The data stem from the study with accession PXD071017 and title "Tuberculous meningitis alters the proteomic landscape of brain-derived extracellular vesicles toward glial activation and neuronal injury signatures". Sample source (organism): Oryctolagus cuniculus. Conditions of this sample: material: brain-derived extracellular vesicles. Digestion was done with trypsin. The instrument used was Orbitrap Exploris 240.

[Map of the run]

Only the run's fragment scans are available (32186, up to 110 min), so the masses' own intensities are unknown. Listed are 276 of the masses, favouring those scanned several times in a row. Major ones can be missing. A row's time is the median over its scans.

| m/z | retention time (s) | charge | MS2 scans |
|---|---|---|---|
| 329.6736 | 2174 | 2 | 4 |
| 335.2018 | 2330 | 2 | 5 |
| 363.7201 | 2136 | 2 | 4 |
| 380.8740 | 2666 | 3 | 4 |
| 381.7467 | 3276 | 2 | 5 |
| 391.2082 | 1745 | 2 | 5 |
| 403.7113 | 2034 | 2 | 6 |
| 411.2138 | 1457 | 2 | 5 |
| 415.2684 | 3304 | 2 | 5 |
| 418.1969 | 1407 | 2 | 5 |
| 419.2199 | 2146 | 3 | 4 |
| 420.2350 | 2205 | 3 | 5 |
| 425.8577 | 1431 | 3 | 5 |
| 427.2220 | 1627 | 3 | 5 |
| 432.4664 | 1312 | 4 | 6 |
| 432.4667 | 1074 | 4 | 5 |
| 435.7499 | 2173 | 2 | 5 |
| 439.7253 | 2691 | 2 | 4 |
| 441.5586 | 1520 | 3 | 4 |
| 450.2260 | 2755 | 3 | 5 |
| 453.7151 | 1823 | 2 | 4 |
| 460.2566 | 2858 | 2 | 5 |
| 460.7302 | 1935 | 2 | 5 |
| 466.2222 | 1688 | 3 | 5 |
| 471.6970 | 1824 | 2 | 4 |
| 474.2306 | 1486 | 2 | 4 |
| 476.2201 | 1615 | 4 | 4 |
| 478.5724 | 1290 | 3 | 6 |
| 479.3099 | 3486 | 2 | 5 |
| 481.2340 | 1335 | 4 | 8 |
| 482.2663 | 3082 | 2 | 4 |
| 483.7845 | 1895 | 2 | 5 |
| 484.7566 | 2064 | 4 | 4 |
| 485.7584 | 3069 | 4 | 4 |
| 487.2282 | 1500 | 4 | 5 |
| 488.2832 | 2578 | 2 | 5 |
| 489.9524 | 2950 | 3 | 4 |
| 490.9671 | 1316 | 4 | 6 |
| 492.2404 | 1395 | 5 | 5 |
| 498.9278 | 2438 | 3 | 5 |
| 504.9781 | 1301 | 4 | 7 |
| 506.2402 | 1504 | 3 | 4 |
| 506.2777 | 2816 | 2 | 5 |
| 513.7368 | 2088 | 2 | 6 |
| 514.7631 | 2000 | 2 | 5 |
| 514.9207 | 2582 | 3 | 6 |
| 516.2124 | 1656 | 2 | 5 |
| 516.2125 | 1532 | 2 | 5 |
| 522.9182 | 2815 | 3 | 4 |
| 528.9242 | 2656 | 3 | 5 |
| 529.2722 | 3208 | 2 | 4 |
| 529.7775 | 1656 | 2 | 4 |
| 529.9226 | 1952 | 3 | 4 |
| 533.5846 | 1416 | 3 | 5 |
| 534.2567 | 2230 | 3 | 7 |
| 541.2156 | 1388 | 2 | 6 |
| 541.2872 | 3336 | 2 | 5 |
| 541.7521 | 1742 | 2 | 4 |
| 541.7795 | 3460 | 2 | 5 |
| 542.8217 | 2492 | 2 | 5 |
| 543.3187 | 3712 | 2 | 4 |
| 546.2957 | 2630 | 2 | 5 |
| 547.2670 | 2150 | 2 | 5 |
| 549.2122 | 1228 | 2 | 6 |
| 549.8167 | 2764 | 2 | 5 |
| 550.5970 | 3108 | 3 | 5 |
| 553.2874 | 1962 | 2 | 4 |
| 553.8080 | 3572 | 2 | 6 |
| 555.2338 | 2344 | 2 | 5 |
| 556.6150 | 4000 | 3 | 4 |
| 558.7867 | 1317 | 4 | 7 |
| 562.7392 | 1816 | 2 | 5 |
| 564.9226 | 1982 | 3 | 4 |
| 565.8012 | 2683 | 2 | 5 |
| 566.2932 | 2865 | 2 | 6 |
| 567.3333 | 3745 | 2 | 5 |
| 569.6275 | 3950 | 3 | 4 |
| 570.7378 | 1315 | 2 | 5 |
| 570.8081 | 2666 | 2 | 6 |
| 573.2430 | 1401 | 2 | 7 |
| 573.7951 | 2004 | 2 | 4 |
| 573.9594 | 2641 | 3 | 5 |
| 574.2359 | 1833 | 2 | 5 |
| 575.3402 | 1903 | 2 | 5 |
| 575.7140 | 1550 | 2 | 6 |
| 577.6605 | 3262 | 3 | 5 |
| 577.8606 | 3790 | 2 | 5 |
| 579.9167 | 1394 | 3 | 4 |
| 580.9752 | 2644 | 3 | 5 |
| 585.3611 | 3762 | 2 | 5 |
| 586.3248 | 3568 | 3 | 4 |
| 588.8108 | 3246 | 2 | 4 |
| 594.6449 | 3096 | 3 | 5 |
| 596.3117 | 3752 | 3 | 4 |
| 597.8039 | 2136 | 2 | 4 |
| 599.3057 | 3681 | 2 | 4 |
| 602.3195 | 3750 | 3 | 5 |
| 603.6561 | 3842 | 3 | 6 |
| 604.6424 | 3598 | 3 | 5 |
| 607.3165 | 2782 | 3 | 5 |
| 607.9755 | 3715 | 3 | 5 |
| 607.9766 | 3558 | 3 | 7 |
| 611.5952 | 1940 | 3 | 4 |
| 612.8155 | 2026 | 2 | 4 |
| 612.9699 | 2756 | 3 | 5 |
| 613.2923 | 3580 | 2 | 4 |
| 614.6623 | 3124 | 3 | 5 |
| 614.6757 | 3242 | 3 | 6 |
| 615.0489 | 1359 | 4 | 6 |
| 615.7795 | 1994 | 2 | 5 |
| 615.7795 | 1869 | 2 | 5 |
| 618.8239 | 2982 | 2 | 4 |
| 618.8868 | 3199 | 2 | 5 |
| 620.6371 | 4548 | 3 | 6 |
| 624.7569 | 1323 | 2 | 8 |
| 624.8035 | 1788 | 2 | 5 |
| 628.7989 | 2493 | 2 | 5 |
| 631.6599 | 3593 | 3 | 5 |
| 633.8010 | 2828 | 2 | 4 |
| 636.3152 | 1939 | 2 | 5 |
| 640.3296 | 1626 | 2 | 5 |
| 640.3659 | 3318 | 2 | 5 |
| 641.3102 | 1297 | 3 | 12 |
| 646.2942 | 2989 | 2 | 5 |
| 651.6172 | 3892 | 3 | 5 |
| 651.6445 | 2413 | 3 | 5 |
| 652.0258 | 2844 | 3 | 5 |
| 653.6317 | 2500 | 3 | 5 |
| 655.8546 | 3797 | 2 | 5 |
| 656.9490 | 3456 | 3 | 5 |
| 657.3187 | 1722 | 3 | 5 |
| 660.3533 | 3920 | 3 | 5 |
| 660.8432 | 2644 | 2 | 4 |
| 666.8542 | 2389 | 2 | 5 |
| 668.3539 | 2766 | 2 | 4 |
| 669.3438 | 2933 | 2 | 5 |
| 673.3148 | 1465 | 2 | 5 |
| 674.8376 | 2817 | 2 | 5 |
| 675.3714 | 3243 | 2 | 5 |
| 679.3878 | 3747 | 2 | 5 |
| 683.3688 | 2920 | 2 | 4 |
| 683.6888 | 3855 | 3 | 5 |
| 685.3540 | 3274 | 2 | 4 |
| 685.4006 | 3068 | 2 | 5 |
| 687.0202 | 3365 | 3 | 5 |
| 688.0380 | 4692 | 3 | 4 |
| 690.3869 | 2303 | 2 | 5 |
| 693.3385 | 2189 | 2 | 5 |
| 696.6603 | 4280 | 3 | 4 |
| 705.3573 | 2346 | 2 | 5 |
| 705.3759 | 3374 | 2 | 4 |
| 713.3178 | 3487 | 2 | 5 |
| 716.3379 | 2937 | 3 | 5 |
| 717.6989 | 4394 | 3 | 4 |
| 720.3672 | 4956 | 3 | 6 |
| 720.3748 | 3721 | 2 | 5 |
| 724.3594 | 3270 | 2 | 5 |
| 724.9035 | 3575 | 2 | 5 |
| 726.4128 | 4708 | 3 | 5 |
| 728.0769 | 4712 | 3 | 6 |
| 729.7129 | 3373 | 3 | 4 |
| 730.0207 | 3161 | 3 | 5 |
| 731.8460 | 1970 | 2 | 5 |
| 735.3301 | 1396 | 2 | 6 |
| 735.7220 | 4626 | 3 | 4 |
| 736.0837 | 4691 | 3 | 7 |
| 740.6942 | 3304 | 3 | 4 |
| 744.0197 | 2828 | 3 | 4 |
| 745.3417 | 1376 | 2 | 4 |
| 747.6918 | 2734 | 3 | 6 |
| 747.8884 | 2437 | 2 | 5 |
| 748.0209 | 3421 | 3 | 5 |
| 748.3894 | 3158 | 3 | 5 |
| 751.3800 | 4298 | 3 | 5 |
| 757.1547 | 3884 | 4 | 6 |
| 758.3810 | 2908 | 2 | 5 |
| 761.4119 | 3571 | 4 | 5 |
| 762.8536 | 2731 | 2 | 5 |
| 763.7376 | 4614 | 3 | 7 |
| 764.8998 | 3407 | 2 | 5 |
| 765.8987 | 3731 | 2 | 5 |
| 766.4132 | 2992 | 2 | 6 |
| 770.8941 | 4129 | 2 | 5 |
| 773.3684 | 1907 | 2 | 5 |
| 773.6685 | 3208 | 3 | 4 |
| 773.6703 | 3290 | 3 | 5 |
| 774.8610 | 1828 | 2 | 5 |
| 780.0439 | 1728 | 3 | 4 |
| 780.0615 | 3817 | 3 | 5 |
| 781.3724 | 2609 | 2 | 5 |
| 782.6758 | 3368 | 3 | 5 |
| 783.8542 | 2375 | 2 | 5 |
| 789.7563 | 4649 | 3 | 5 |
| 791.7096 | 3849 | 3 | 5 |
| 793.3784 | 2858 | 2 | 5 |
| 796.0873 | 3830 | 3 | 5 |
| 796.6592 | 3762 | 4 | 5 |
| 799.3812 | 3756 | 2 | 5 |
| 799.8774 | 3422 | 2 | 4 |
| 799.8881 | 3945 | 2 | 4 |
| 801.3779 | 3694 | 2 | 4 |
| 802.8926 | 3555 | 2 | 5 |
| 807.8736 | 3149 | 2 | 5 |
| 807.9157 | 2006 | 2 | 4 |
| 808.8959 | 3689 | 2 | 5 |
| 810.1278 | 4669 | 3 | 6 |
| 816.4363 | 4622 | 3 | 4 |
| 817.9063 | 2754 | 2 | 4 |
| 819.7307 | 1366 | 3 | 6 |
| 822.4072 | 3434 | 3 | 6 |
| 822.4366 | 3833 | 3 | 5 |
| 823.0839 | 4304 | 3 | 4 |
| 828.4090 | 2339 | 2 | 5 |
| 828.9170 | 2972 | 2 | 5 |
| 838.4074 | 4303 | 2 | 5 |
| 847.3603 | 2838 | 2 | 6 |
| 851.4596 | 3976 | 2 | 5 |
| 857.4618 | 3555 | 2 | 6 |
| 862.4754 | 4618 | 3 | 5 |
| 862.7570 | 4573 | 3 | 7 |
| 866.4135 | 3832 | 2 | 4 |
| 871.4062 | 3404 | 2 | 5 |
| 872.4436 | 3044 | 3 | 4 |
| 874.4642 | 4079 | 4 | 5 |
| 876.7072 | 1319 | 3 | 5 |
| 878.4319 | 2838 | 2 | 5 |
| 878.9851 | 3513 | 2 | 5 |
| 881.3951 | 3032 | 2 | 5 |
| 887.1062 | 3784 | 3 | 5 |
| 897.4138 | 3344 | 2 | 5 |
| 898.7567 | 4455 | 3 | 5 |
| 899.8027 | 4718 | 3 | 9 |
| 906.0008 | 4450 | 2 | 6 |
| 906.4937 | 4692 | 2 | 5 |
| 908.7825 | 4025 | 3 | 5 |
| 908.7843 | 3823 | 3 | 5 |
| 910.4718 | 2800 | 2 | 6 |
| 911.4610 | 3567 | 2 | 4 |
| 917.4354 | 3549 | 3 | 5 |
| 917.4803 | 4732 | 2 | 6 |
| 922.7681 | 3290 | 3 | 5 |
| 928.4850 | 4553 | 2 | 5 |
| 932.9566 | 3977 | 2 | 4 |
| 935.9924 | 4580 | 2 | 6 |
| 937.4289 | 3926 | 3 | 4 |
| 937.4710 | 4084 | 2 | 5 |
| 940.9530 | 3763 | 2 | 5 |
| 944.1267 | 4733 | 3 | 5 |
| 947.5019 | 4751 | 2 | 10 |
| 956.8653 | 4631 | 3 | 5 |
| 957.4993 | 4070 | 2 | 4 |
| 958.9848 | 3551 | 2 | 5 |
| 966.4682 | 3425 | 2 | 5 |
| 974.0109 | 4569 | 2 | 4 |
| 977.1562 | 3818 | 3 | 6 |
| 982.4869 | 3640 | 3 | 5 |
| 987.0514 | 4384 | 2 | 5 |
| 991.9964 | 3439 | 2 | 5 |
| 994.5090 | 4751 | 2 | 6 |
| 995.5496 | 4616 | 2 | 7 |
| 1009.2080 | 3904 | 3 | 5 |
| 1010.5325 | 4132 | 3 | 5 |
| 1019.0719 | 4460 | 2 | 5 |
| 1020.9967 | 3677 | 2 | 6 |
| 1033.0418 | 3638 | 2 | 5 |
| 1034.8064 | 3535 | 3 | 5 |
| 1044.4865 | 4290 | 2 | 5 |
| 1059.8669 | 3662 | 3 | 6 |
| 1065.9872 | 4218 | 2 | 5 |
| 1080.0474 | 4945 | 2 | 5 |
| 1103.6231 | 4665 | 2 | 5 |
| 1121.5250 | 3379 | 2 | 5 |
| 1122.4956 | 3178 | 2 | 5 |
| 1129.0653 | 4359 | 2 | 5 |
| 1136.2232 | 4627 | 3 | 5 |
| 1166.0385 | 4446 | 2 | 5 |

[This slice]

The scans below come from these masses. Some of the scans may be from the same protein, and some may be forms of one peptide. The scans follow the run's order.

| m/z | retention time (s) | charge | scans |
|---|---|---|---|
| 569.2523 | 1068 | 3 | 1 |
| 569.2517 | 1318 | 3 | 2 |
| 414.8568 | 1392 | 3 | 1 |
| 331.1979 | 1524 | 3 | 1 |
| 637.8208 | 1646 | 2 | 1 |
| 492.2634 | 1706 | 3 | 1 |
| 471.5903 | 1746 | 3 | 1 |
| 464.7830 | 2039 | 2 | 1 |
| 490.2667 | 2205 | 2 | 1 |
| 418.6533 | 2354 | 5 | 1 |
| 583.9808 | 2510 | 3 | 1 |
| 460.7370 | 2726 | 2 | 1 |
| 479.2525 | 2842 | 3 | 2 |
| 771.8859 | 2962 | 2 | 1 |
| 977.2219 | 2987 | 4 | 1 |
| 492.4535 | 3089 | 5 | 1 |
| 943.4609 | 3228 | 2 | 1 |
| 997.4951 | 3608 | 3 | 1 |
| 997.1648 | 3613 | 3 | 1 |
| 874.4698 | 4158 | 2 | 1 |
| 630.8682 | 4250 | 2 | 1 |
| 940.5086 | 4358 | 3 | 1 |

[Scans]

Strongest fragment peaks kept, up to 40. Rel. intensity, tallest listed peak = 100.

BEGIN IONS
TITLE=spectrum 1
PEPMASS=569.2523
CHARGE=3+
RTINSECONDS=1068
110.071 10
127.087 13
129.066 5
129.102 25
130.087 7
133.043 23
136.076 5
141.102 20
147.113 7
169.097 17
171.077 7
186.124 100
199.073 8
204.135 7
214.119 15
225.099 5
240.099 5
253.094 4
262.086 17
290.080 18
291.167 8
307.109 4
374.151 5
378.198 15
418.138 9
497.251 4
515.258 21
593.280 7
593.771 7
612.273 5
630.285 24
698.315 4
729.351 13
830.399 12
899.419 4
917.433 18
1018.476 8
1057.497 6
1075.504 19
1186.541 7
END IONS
Fragment assignments:
147.113: y1+
204.135: y2+
291.167: y3+
378.198: y4+
515.258: y5+
630.285: y6+
729.351: y7+
830.399: y8+
917.433: y9+
1018.476: y10+
1075.504: y11+
214.119: b2+
374.151: b3+
129.102: y1-H2O+
130.087: y1-NH3+
497.251: y5-H2O+
612.273: y6-H2O+
899.419: y9-H2O+
1057.497: y11-H2O+
1186.541: y12-NH3+
593.280: y12-H2O++
593.771: y12-NH3++
186.124: a2+
225.099: int. HS
253.094: int. DH
262.086: int. C(cam)E-CO
290.080: int. C(cam)E
418.138: int. C(cam)EQ
110.071: H immonium
133.043: C(cam) immonium
ID: NVC(cam)EQGTSTVDHSSGK 99%
Source protein: TP53-binding protein 1 (TP53BP1, A0A5F9DPQ8)

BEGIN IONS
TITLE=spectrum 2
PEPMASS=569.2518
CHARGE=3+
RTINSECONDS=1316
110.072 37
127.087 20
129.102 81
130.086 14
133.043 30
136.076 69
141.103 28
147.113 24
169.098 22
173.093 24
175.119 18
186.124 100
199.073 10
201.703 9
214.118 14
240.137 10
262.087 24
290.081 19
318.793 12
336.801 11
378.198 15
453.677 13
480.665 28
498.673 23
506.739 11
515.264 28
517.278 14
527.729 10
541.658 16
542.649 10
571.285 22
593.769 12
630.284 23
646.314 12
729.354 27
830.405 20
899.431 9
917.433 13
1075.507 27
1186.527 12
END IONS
Same precursor as scan 1, but 4 min later. Recurring here: that scan's y1+, y4+, y5+, y6+, y7+, y8+, y9+ and y11+.
Fragment assignments:
147.113: y1+
378.198: y4+
515.264: y5+
630.284: y6+
729.354: y7+
830.405: y8+
917.433: y9+
1075.507: y11+
214.118: b2+
129.102: y1-H2O+
130.086: y1-NH3+
899.431: y9-H2O+
1186.527: y12-NH3+
593.769: y12-NH3++
186.124: a2+
262.087: int. C(cam)E-CO
290.081: int. C(cam)E
110.072: H immonium
133.043: C(cam) immonium
ID: NVC(cam)EQGTSTVDHSSGK 99%
Source protein: TP53-binding protein 1 (TP53BP1, A0A5F9DPQ8)

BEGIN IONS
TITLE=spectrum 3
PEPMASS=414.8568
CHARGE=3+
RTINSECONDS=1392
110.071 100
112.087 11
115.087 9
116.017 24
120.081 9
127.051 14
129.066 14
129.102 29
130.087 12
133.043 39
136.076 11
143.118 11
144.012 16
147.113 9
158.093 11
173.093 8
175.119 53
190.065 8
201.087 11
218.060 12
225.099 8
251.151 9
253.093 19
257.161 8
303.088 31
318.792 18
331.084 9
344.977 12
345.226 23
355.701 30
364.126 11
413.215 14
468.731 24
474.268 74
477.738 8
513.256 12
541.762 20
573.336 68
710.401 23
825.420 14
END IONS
Fragment assignments:
175.119: y1+
345.226: y3+
474.268: y4+
573.336: y5+
710.401: y6+
355.701: y6++
825.420: y7+
413.215: y7++
477.738: y8++
513.256: y9++
541.762: y10++
218.060: b2+
158.093: y1-NH3+
257.161: y2-NH3+
468.731: y8-H2O++
133.043: a1+
190.065: a2+
129.066: int. GA
173.093: int. AE-CO
201.087: int. AE
225.099: int. DH-CO
253.093: int. DH
110.071: H immonium
112.087: R-NH3 immonium
ID: C(cam)GAEDHVEAVR 99%
Source protein: Alanyl-tRNA editing protein Aarsd1 (AARSD1, G1TF82)

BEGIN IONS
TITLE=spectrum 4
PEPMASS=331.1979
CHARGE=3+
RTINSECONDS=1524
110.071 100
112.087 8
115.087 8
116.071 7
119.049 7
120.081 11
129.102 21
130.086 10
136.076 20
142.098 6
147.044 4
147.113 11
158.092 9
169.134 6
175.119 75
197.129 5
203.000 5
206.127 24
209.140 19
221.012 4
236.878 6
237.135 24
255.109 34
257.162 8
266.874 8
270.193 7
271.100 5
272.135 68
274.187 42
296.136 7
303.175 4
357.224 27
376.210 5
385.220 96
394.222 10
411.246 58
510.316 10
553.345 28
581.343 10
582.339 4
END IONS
Fragment assignments:
175.119: y1+
274.187: y2+
411.246: y3+
206.127: y3++
510.316: y4+
272.135: b2+
385.220: b3+
581.343: b5+
158.092: y1-NH3+
257.162: y2-NH3+
394.222: y3-NH3+
255.109: b2-NH3+
357.224: a3+
553.345: a5+
169.134: int. PV-CO
197.129: int. PV
209.140: int. VH-CO
237.135: int. VH
270.193: int. RL
110.071: H immonium
112.087: R-NH3 immonium
ID: DRLPVHVR 99%
Source protein: Alanyl-tRNA editing protein Aarsd1 (AARSD1, G1TF82)

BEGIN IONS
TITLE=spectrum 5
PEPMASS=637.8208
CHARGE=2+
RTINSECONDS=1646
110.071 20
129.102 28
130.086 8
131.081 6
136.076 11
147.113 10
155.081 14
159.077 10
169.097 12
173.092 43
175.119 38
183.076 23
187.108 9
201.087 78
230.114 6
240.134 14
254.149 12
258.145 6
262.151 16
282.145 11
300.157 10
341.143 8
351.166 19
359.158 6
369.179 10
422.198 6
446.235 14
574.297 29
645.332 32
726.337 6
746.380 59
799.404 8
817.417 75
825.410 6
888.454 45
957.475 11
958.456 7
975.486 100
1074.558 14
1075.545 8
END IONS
Fragment assignments:
175.119: y1+
446.235: y4+
574.297: y5+
645.332: y6+
746.380: y7+
817.417: y8+
888.454: y9+
975.486: y10+
1074.558: y11+
201.087: b2+
300.157: b3+
799.404: y8-H2O+
957.475: y10-H2O+
958.456: y10-NH3+
183.076: b2-H2O+
282.145: b3-H2O+
369.179: b4-H2O+
173.092: a2+
131.081: int. SA-CO
159.077: int. SA
169.097: int. VS-H2O
187.108: int. VS
230.114: int. SAA
240.134: int. AVS-H2O
258.145: int. AVS
ID: EAVSAATAQAAER 99%
Source protein: Vacuolar protein sorting 13 homolog C (VPS13C, G1SID3)

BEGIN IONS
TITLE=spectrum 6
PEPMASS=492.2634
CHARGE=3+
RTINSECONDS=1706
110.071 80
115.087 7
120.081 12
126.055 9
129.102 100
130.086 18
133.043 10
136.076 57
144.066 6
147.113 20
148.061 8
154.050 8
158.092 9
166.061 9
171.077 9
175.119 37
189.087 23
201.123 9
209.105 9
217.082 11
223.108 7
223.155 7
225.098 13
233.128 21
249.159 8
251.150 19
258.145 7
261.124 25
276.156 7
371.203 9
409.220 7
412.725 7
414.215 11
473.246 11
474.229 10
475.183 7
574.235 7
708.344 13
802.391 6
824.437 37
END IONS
Fragment assignments:
175.119: y1+
824.437: y7+
412.725: y7++
158.092: y1-NH3+
371.203: b3-H2O+
110.071: H immonium
136.076: Y immonium
ID: YKPYVPLHTNSR 60% or something unlisted 40%
Source protein: Vacuolar protein sorting 13 homolog C (VPS13C, G1SID3), if the peptide is right

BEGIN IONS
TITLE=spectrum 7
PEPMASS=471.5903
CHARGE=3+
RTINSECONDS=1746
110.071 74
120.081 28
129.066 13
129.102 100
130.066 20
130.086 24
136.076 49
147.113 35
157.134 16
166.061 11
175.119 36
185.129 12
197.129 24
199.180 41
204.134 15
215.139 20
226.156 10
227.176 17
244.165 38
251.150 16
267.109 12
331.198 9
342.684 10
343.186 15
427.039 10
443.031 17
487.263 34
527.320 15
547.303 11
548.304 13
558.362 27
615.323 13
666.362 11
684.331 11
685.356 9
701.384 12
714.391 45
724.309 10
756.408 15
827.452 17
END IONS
Fragment assignments:
147.113: y1+
244.165: y2+
558.362: y5+
251.150: b2+
129.102: y1-H2O+
130.086: y1-NH3+
226.156: y2-H2O+
724.309: b7-H2O+
110.071: H immonium
ID: IHGMDTSISVKPK 90%
Source protein: Vacuolar protein sorting 13 homolog C (VPS13C, G1SID3)

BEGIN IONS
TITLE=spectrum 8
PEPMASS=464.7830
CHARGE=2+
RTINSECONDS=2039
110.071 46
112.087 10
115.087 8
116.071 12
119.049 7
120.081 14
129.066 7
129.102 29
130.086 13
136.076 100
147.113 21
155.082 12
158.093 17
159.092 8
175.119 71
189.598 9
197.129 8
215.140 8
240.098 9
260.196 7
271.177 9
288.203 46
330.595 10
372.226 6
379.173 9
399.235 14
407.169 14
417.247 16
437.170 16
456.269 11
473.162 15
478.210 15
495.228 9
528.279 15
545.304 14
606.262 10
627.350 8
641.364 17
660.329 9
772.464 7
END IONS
Fragment assignments:
175.119: y1+
288.203: y2+
417.247: y3+
772.464: y6+
399.235: b3+
641.364: b5+
158.093: y1-NH3+
271.177: y2-NH3+
456.269: parent-NH3++
112.087: R-NH3 immonium
ID: RELIELR 98%
Source protein: Trafficking from ER to golgi regulator (TFG, U3KLW8)

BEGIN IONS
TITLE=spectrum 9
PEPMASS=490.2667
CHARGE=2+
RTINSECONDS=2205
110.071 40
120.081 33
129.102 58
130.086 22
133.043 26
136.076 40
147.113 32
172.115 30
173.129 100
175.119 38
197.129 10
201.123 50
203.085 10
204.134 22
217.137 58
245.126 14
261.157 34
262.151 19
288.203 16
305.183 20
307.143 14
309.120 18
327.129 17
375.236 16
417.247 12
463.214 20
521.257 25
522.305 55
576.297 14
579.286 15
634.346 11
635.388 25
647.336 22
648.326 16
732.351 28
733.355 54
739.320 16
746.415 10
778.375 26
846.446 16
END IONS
Fragment assignments:
175.119: y1+
262.151: y2+
375.236: y3+
522.305: y4+
635.388: y5+
245.126: y2-NH3+
746.415: y6-NH3+
327.129: b3-H2O+
120.081: F immonium
ID: ESQIFISR 99%
Source protein: Rab GDP dissociation inhibitor (GDI2, G1SNS5)
Likely co-fragmented peptide: SIMALSDGGK/2 at m/z 489.75, with y1+ 147.113, b2+ 201.123, y2+ 204.134, y3+ 261.157, y5+ 463.214, y6+ 576.297, y7+ 647.336, y8+ 778.375

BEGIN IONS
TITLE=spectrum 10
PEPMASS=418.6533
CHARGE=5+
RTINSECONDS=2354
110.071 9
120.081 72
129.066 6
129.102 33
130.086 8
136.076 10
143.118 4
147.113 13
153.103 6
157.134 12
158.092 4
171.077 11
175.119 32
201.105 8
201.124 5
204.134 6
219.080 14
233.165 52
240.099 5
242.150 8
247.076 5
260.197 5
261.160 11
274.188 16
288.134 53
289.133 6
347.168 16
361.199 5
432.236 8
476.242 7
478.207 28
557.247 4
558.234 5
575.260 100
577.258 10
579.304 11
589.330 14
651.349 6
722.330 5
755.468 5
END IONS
Fragment assignments:
147.113: y1+
260.197: y2+
755.468: y7+
129.102: b2++
130.086: y1-NH3+
110.071: H immonium
ID: KKPLHLISSSDKPGLDLLK 60% or something unlisted 40%
Source protein: Vacuolar protein sorting 13 homolog C (VPS13C, G1SID3), if the peptide is right
Likely co-fragmented peptide: IFPMGDR/2 at m/z 418.21, with y1+ 175.119, b2+ 261.160, y3+ 347.168, y4+ 478.207, y5+ 575.260, y6+ 722.330

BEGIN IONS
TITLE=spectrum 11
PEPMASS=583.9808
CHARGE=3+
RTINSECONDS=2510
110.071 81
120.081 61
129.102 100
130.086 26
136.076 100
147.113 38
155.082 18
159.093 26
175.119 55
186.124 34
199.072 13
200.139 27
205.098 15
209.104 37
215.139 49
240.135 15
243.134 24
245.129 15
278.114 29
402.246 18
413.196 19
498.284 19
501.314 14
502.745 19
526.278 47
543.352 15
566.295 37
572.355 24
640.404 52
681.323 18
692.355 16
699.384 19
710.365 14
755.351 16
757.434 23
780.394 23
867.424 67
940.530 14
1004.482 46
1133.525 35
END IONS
Fragment assignments:
175.119: y1+
402.246: y3+
501.314: y4+
572.355: y5+
757.434: y7+
566.295: y10-H2O++
240.135: b2-H2O+
120.081: F immonium
136.076: Y immonium
ID: EKPFVYTQGQAVLNR 90%
Source protein: Aminopeptidase B (RNPEP, G1TWU9)
Likely co-fragmented peptide: AHFGLPSVEAEDKEGKPPISVK/4 at m/z 584.56, with y1+ 147.113, b2+ 209.104, b4+ 413.196, b5+ 526.278, y5+ 543.352, y6+ 640.404, b7+ 710.365

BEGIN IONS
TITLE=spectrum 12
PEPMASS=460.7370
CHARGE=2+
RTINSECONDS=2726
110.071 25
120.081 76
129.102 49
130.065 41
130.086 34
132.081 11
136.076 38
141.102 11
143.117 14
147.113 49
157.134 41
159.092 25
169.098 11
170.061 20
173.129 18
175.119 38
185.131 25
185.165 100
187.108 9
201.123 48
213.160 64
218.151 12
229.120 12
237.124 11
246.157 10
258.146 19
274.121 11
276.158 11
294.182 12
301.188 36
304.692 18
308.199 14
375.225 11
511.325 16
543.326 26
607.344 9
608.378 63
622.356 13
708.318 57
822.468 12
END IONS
Fragment assignments:
175.119: y1+
708.318: y5+
213.160: b2+
185.165: a2+
159.092: W immonium
ID: VLSWMER 65% or something unlisted 35%
Source protein: Alanyl-tRNA editing protein Aarsd1 (AARSD1, G1TF82), if the peptide is right

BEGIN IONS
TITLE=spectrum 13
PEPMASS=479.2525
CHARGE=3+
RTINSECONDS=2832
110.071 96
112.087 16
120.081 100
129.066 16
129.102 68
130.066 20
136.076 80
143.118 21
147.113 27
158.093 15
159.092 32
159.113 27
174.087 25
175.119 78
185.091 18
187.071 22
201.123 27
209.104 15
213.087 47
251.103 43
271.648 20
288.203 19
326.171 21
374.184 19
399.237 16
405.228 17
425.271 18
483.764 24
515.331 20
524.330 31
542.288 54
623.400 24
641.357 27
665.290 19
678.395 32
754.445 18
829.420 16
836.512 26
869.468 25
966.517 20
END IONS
Fragment assignments:
175.119: y1+
524.330: y4+
623.400: y5+
836.512: y8+
158.093: y1-NH3+
174.087: a2+
110.071: H immonium
112.087: R-NH3 immonium
159.092: W immonium
ID: NSPDWGGVVVLHR 90%
Source protein: Alanyl-tRNA editing protein Aarsd1 (AARSD1, G1TF82)

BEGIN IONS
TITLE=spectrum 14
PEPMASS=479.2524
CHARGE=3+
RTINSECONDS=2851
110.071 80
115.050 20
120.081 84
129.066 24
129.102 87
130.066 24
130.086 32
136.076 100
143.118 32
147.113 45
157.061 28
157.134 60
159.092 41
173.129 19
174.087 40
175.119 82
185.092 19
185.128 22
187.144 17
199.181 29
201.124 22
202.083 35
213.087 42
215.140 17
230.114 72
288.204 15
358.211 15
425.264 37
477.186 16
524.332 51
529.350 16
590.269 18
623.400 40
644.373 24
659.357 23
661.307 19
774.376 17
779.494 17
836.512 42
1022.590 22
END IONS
Same precursor as scan 13 and at about the same time. Recurring here: that scan's y1+, y4+, y5+ and y8+.
Fragment assignments:
175.119: y1+
425.264: y3+
524.332: y4+
623.400: y5+
779.494: y7+
836.512: y8+
1022.590: y9+
202.083: b2+
174.087: a2+
110.071: H immonium
159.092: W immonium
ID: NSPDWGGVVVLHR 98%
Source protein: Alanyl-tRNA editing protein Aarsd1 (AARSD1, G1TF82)

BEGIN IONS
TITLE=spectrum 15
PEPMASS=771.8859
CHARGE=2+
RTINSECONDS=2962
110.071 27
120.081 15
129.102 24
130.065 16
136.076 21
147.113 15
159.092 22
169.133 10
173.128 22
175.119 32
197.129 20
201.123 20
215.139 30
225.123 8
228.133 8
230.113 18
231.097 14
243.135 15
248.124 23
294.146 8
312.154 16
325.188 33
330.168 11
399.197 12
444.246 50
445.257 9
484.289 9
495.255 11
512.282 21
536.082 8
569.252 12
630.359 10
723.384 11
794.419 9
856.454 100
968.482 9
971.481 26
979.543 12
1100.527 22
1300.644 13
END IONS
Fragment assignments:
175.119: y1+
630.359: y5+
856.454: y7+
971.481: y8+
1100.527: y9+
1300.644: y11+
243.135: b2+
330.168: b3+
225.123: b2-H2O+
312.154: b3-H2O+
215.139: a2+
ID: ELSLEDPEVEQVR 99%
Source protein: Alanyl-tRNA editing protein Aarsd1 (AARSD1, G1TF82)

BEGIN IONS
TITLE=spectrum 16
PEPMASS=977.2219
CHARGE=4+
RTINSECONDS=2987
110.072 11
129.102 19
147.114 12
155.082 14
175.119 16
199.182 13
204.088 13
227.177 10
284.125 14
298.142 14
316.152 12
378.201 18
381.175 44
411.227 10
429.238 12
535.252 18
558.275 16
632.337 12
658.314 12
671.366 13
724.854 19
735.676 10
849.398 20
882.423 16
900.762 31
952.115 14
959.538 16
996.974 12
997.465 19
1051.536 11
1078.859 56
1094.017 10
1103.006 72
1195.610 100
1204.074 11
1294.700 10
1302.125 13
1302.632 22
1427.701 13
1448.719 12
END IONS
Fragment assignments:
147.114: y1+
378.201: y4+
849.398: y9+
1448.719: y14+
724.854: y14++
882.423: y17++
996.974: y19++
1103.006: y21++
735.676: y21+++
1302.125: y25++
900.762: y26+++
1427.701: y28++
952.115: y28+++
1078.859: y32+++
227.177: b2+
429.238: b4+
671.366: b6+
1051.536: b10+
129.102: y1-H2O+
1094.017: y21-H2O++
411.227: b4-H2O+
199.182: a2+
155.082: int. PG
284.125: int. PGE
298.142: int. LDS-H2O
316.152: int. LDS
535.252: int. PPGEPG
1302.632: y25++ M+1
ID: LLDSLEPPGEPGPPTSIPDNDTVDGREEKPTASDSSGK picked at isotope +1 90%
Source protein: Trafficking from ER to golgi regulator (TFG, U3KLW8)

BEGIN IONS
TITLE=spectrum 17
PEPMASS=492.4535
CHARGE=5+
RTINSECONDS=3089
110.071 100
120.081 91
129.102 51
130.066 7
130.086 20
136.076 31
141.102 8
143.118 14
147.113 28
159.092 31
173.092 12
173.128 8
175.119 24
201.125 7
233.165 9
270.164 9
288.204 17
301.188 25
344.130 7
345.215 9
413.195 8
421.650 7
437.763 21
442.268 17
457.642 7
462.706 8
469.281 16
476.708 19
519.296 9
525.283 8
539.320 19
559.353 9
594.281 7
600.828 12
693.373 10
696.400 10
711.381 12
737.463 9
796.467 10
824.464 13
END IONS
Fragment assignments:
147.113: y1+
559.353: y5+
696.400: y6+
413.195: b3+
476.708: b8++
129.102: y1-H2O+
130.086: y1-NH3+
201.125: y2-NH3+
442.268: y4-H2O+
344.130: int. PMD
110.071: H immonium
120.081: F immonium
ID: FQHPSSMHILQPMDIHVELAK 90%
Source protein: Vacuolar protein sorting 13 homolog C (VPS13C, G1SID3)

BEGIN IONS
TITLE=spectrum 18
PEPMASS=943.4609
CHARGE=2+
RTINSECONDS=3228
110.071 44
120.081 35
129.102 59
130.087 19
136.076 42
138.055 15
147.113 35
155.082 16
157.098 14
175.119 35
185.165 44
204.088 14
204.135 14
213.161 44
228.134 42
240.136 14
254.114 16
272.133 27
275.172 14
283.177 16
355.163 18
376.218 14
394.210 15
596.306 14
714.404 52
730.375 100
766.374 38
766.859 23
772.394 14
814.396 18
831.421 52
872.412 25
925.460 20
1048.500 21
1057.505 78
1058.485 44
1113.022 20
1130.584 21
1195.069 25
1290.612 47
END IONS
Fragment assignments:
147.113: y1+
204.135: y2+
275.172: y3+
376.218: y4+
730.375: y7+
831.421: y8+
1130.584: y10+
1290.612: y11+
157.098: b2+
596.306: b7+
130.087: y1-NH3+
814.396: y8-NH3+
129.102: a2+
355.163: int. PEQ
ID: VGEGPGVC(cam)WLTPEQTAGK 99%
Source protein: Aminopeptidase B (RNPEP, G1TWU9)

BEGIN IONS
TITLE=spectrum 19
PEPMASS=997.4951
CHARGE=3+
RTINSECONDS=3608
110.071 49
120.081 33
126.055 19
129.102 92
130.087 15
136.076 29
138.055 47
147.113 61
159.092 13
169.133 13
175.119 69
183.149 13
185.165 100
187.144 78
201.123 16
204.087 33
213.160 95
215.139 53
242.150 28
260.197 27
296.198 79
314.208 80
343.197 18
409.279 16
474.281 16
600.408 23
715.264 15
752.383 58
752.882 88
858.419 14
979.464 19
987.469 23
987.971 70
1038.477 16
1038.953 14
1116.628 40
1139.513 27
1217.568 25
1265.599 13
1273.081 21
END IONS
Fragment assignments:
147.113: y1+
260.197: y2+
600.408: y5+
1116.628: y10+
1139.513: y20++
1217.568: y22++
213.160: b2+
314.208: b3+
129.102: y1-H2O+
130.087: y1-NH3+
1273.081: y23-NH3++
296.198: b3-H2O+
409.279: b4-H2O+
185.165: a2+
187.144: int. IT-CO
201.123: int. LS
215.139: int. IT
242.150: int. IQ
343.197: int. TIQ
110.071: H immonium
ID: VITIQGVDSNMC(cam)C(cam)GTHVSNLSDLQVIK picked at isotope +2 90%
Source protein: Alanyl-tRNA editing protein Aarsd1 (AARSD1, G1TF82)

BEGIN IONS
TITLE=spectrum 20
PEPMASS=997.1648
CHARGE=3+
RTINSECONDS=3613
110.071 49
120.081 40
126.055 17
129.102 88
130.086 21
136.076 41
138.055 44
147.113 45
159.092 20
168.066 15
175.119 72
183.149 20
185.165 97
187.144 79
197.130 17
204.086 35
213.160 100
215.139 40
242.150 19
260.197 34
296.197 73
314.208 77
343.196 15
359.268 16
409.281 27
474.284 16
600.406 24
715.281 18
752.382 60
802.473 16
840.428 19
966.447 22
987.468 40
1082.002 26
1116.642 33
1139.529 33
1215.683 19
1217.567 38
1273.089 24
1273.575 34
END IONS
Fragment assignments:
147.113: y1+
260.197: y2+
359.268: y3+
600.406: y5+
802.473: y7+
1116.642: y10+
1215.683: y11+
1082.002: y19++
1139.529: y20++
1217.567: y22++
213.160: b2+
314.208: b3+
129.102: y1-H2O+
130.086: y1-NH3+
1273.089: y23-NH3++
296.197: b3-H2O+
409.281: b4-H2O+
185.165: a2+
187.144: int. IT-CO
197.130: int. IT-H2O
215.139: int. IT
242.150: int. IQ
343.196: int. TIQ
110.071: H immonium
ID: VITIQGVDSNMC(cam)C(cam)GTHVSNLSDLQVIK picked at isotope +1 90%
Source protein: Alanyl-tRNA editing protein Aarsd1 (AARSD1, G1TF82)

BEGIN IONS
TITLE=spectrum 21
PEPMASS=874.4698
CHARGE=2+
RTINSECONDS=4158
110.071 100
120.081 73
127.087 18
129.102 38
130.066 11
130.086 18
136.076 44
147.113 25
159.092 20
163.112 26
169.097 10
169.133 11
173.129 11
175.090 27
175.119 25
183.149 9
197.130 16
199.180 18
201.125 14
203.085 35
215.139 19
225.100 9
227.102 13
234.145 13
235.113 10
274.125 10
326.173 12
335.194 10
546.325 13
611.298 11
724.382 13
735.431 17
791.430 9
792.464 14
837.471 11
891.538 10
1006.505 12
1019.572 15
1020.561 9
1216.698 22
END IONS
Fragment assignments:
147.113: y1+
546.325: y5+
792.464: y7+
891.538: y8+
1216.698: y11+
203.085: b2+
129.102: y1-H2O+
130.086: y1-NH3+
175.090: a2+
326.173: int. PEV
120.081: F immonium
ID: AMITDPEVVFVANLTK 90%
Source protein: Vacuolar protein sorting 13 homolog C (VPS13C, G1SID3)

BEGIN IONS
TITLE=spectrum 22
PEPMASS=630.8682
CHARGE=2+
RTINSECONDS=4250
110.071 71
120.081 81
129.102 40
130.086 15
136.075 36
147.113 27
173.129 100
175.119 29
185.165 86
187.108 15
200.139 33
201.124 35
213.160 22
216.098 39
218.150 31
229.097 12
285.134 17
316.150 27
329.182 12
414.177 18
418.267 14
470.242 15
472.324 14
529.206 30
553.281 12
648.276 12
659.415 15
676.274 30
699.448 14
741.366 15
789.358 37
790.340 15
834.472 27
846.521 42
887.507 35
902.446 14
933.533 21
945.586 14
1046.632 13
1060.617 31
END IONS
Fragment assignments:
175.119: y1+
472.324: y4+
699.448: y6+
846.521: y7+
945.586: y8+
1060.617: y9+
201.124: b2+
316.150: b3+
173.129: a2+
120.081: F immonium
ID: SLDVFNIILAR 99%
Source protein: Vacuolar protein sorting 13 homolog C (VPS13C, G1SID3)

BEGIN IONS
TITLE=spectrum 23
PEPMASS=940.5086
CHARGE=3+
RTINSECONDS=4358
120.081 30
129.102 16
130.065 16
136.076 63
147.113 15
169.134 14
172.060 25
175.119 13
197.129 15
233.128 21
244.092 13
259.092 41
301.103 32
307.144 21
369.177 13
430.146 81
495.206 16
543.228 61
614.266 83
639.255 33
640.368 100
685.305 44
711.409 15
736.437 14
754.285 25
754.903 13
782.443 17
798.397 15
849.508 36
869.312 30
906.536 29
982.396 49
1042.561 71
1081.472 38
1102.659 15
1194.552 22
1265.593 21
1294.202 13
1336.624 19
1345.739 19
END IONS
Fragment assignments:
147.113: y1+
640.368: y6+
711.409: y7+
782.443: y8+
1042.561: y10+
197.129: b2+
736.437: b7+
849.508: b8+
906.536: b9+
1102.659: b11+
1345.739: b13+
129.102: y1-H2O+
169.134: a2+
369.177: int. GPVD
136.076: Y immonium
ID: VPLPSEILGPVDQYLGVPYAAPPIGEK 90%
Source protein: Neuroligin 3 (NLGN3, G1TYL9)

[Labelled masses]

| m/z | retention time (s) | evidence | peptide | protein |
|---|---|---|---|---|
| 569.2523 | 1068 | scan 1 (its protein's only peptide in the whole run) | NVC(cam)EQGTSTVDHSSGK | TP53BP1 (rests on one peptide) |
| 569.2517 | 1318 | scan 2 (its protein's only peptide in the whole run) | NVC(cam)EQGTSTVDHSSGK | TP53BP1 (rests on one peptide) |
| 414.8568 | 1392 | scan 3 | C(cam)GAEDHVEAVR | AARSD1 |
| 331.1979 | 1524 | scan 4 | DRLPVHVR | AARSD1 |
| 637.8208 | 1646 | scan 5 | EAVSAATAQAAER | VPS13C |
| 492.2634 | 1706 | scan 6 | YKPYVPLHTNSR (uncertain) | VPS13C, if the peptide is right |
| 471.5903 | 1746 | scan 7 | IHGMDTSISVKPK | VPS13C |
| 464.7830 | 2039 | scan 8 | RELIELR | TFG |
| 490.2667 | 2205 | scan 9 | ESQIFISR | GDI2 |
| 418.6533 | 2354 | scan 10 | KKPLHLISSSDKPGLDLLK (uncertain) | VPS13C, if the peptide is right |
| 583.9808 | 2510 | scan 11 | EKPFVYTQGQAVLNR | RNPEP |
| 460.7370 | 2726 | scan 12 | VLSWMER (uncertain) | AARSD1, if the peptide is right |
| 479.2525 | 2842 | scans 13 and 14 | NSPDWGGVVVLHR | AARSD1 |
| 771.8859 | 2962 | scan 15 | ELSLEDPEVEQVR | AARSD1 |
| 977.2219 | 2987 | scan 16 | LLDSLEPPGEPGPPTSIPDNDTVDGREEKPTASDSSGK picked at isotope +1 | TFG |
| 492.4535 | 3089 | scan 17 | FQHPSSMHILQPMDIHVELAK | VPS13C |
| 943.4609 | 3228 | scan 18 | VGEGPGVC(cam)WLTPEQTAGK | RNPEP |
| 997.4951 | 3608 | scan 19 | VITIQGVDSNMC(cam)C(cam)GTHVSNLSDLQVIK picked at isotope +2 | AARSD1 |
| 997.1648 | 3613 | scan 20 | VITIQGVDSNMC(cam)C(cam)GTHVSNLSDLQVIK picked at isotope +1 | AARSD1 |
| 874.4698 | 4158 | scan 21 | AMITDPEVVFVANLTK | VPS13C |
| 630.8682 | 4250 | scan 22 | SLDVFNIILAR | VPS13C |
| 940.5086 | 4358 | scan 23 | VPLPSEILGPVDQYLGVPYAAPPIGEK | NLGN3 |

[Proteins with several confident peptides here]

- Scans 3, 4, 13, 14, 15, 19 and 20: 5 peptides of Alanyl-tRNA editing protein Aarsd1 (AARSD1, G1TF82). These scans cover residues 164-184, 198-224, 266-276 and 306-318 of its 412 residues. Scan 12 may belong here too.
- Scans 5, 7, 17, 21 and 22: 5 peptides of Vacuolar protein sorting 13 homolog C (VPS13C, G1SID3). These scans cover residues 435-445, 772-792, 1567-1579, 1670-1682 and 2049-2064 of its 3693 residues. Scans 6 and 10 may belong here too.
- Scans 8 and 16: 2 peptides of Trafficking from ER to golgi regulator (TFG, U3KLW8). These scans cover residues 107-113 and 119-156 of its 401 residues.
- Scans 11 and 18: 2 peptides of Aminopeptidase B (RNPEP, G1TWU9). These scans cover residues 84-116 of its 590 residues.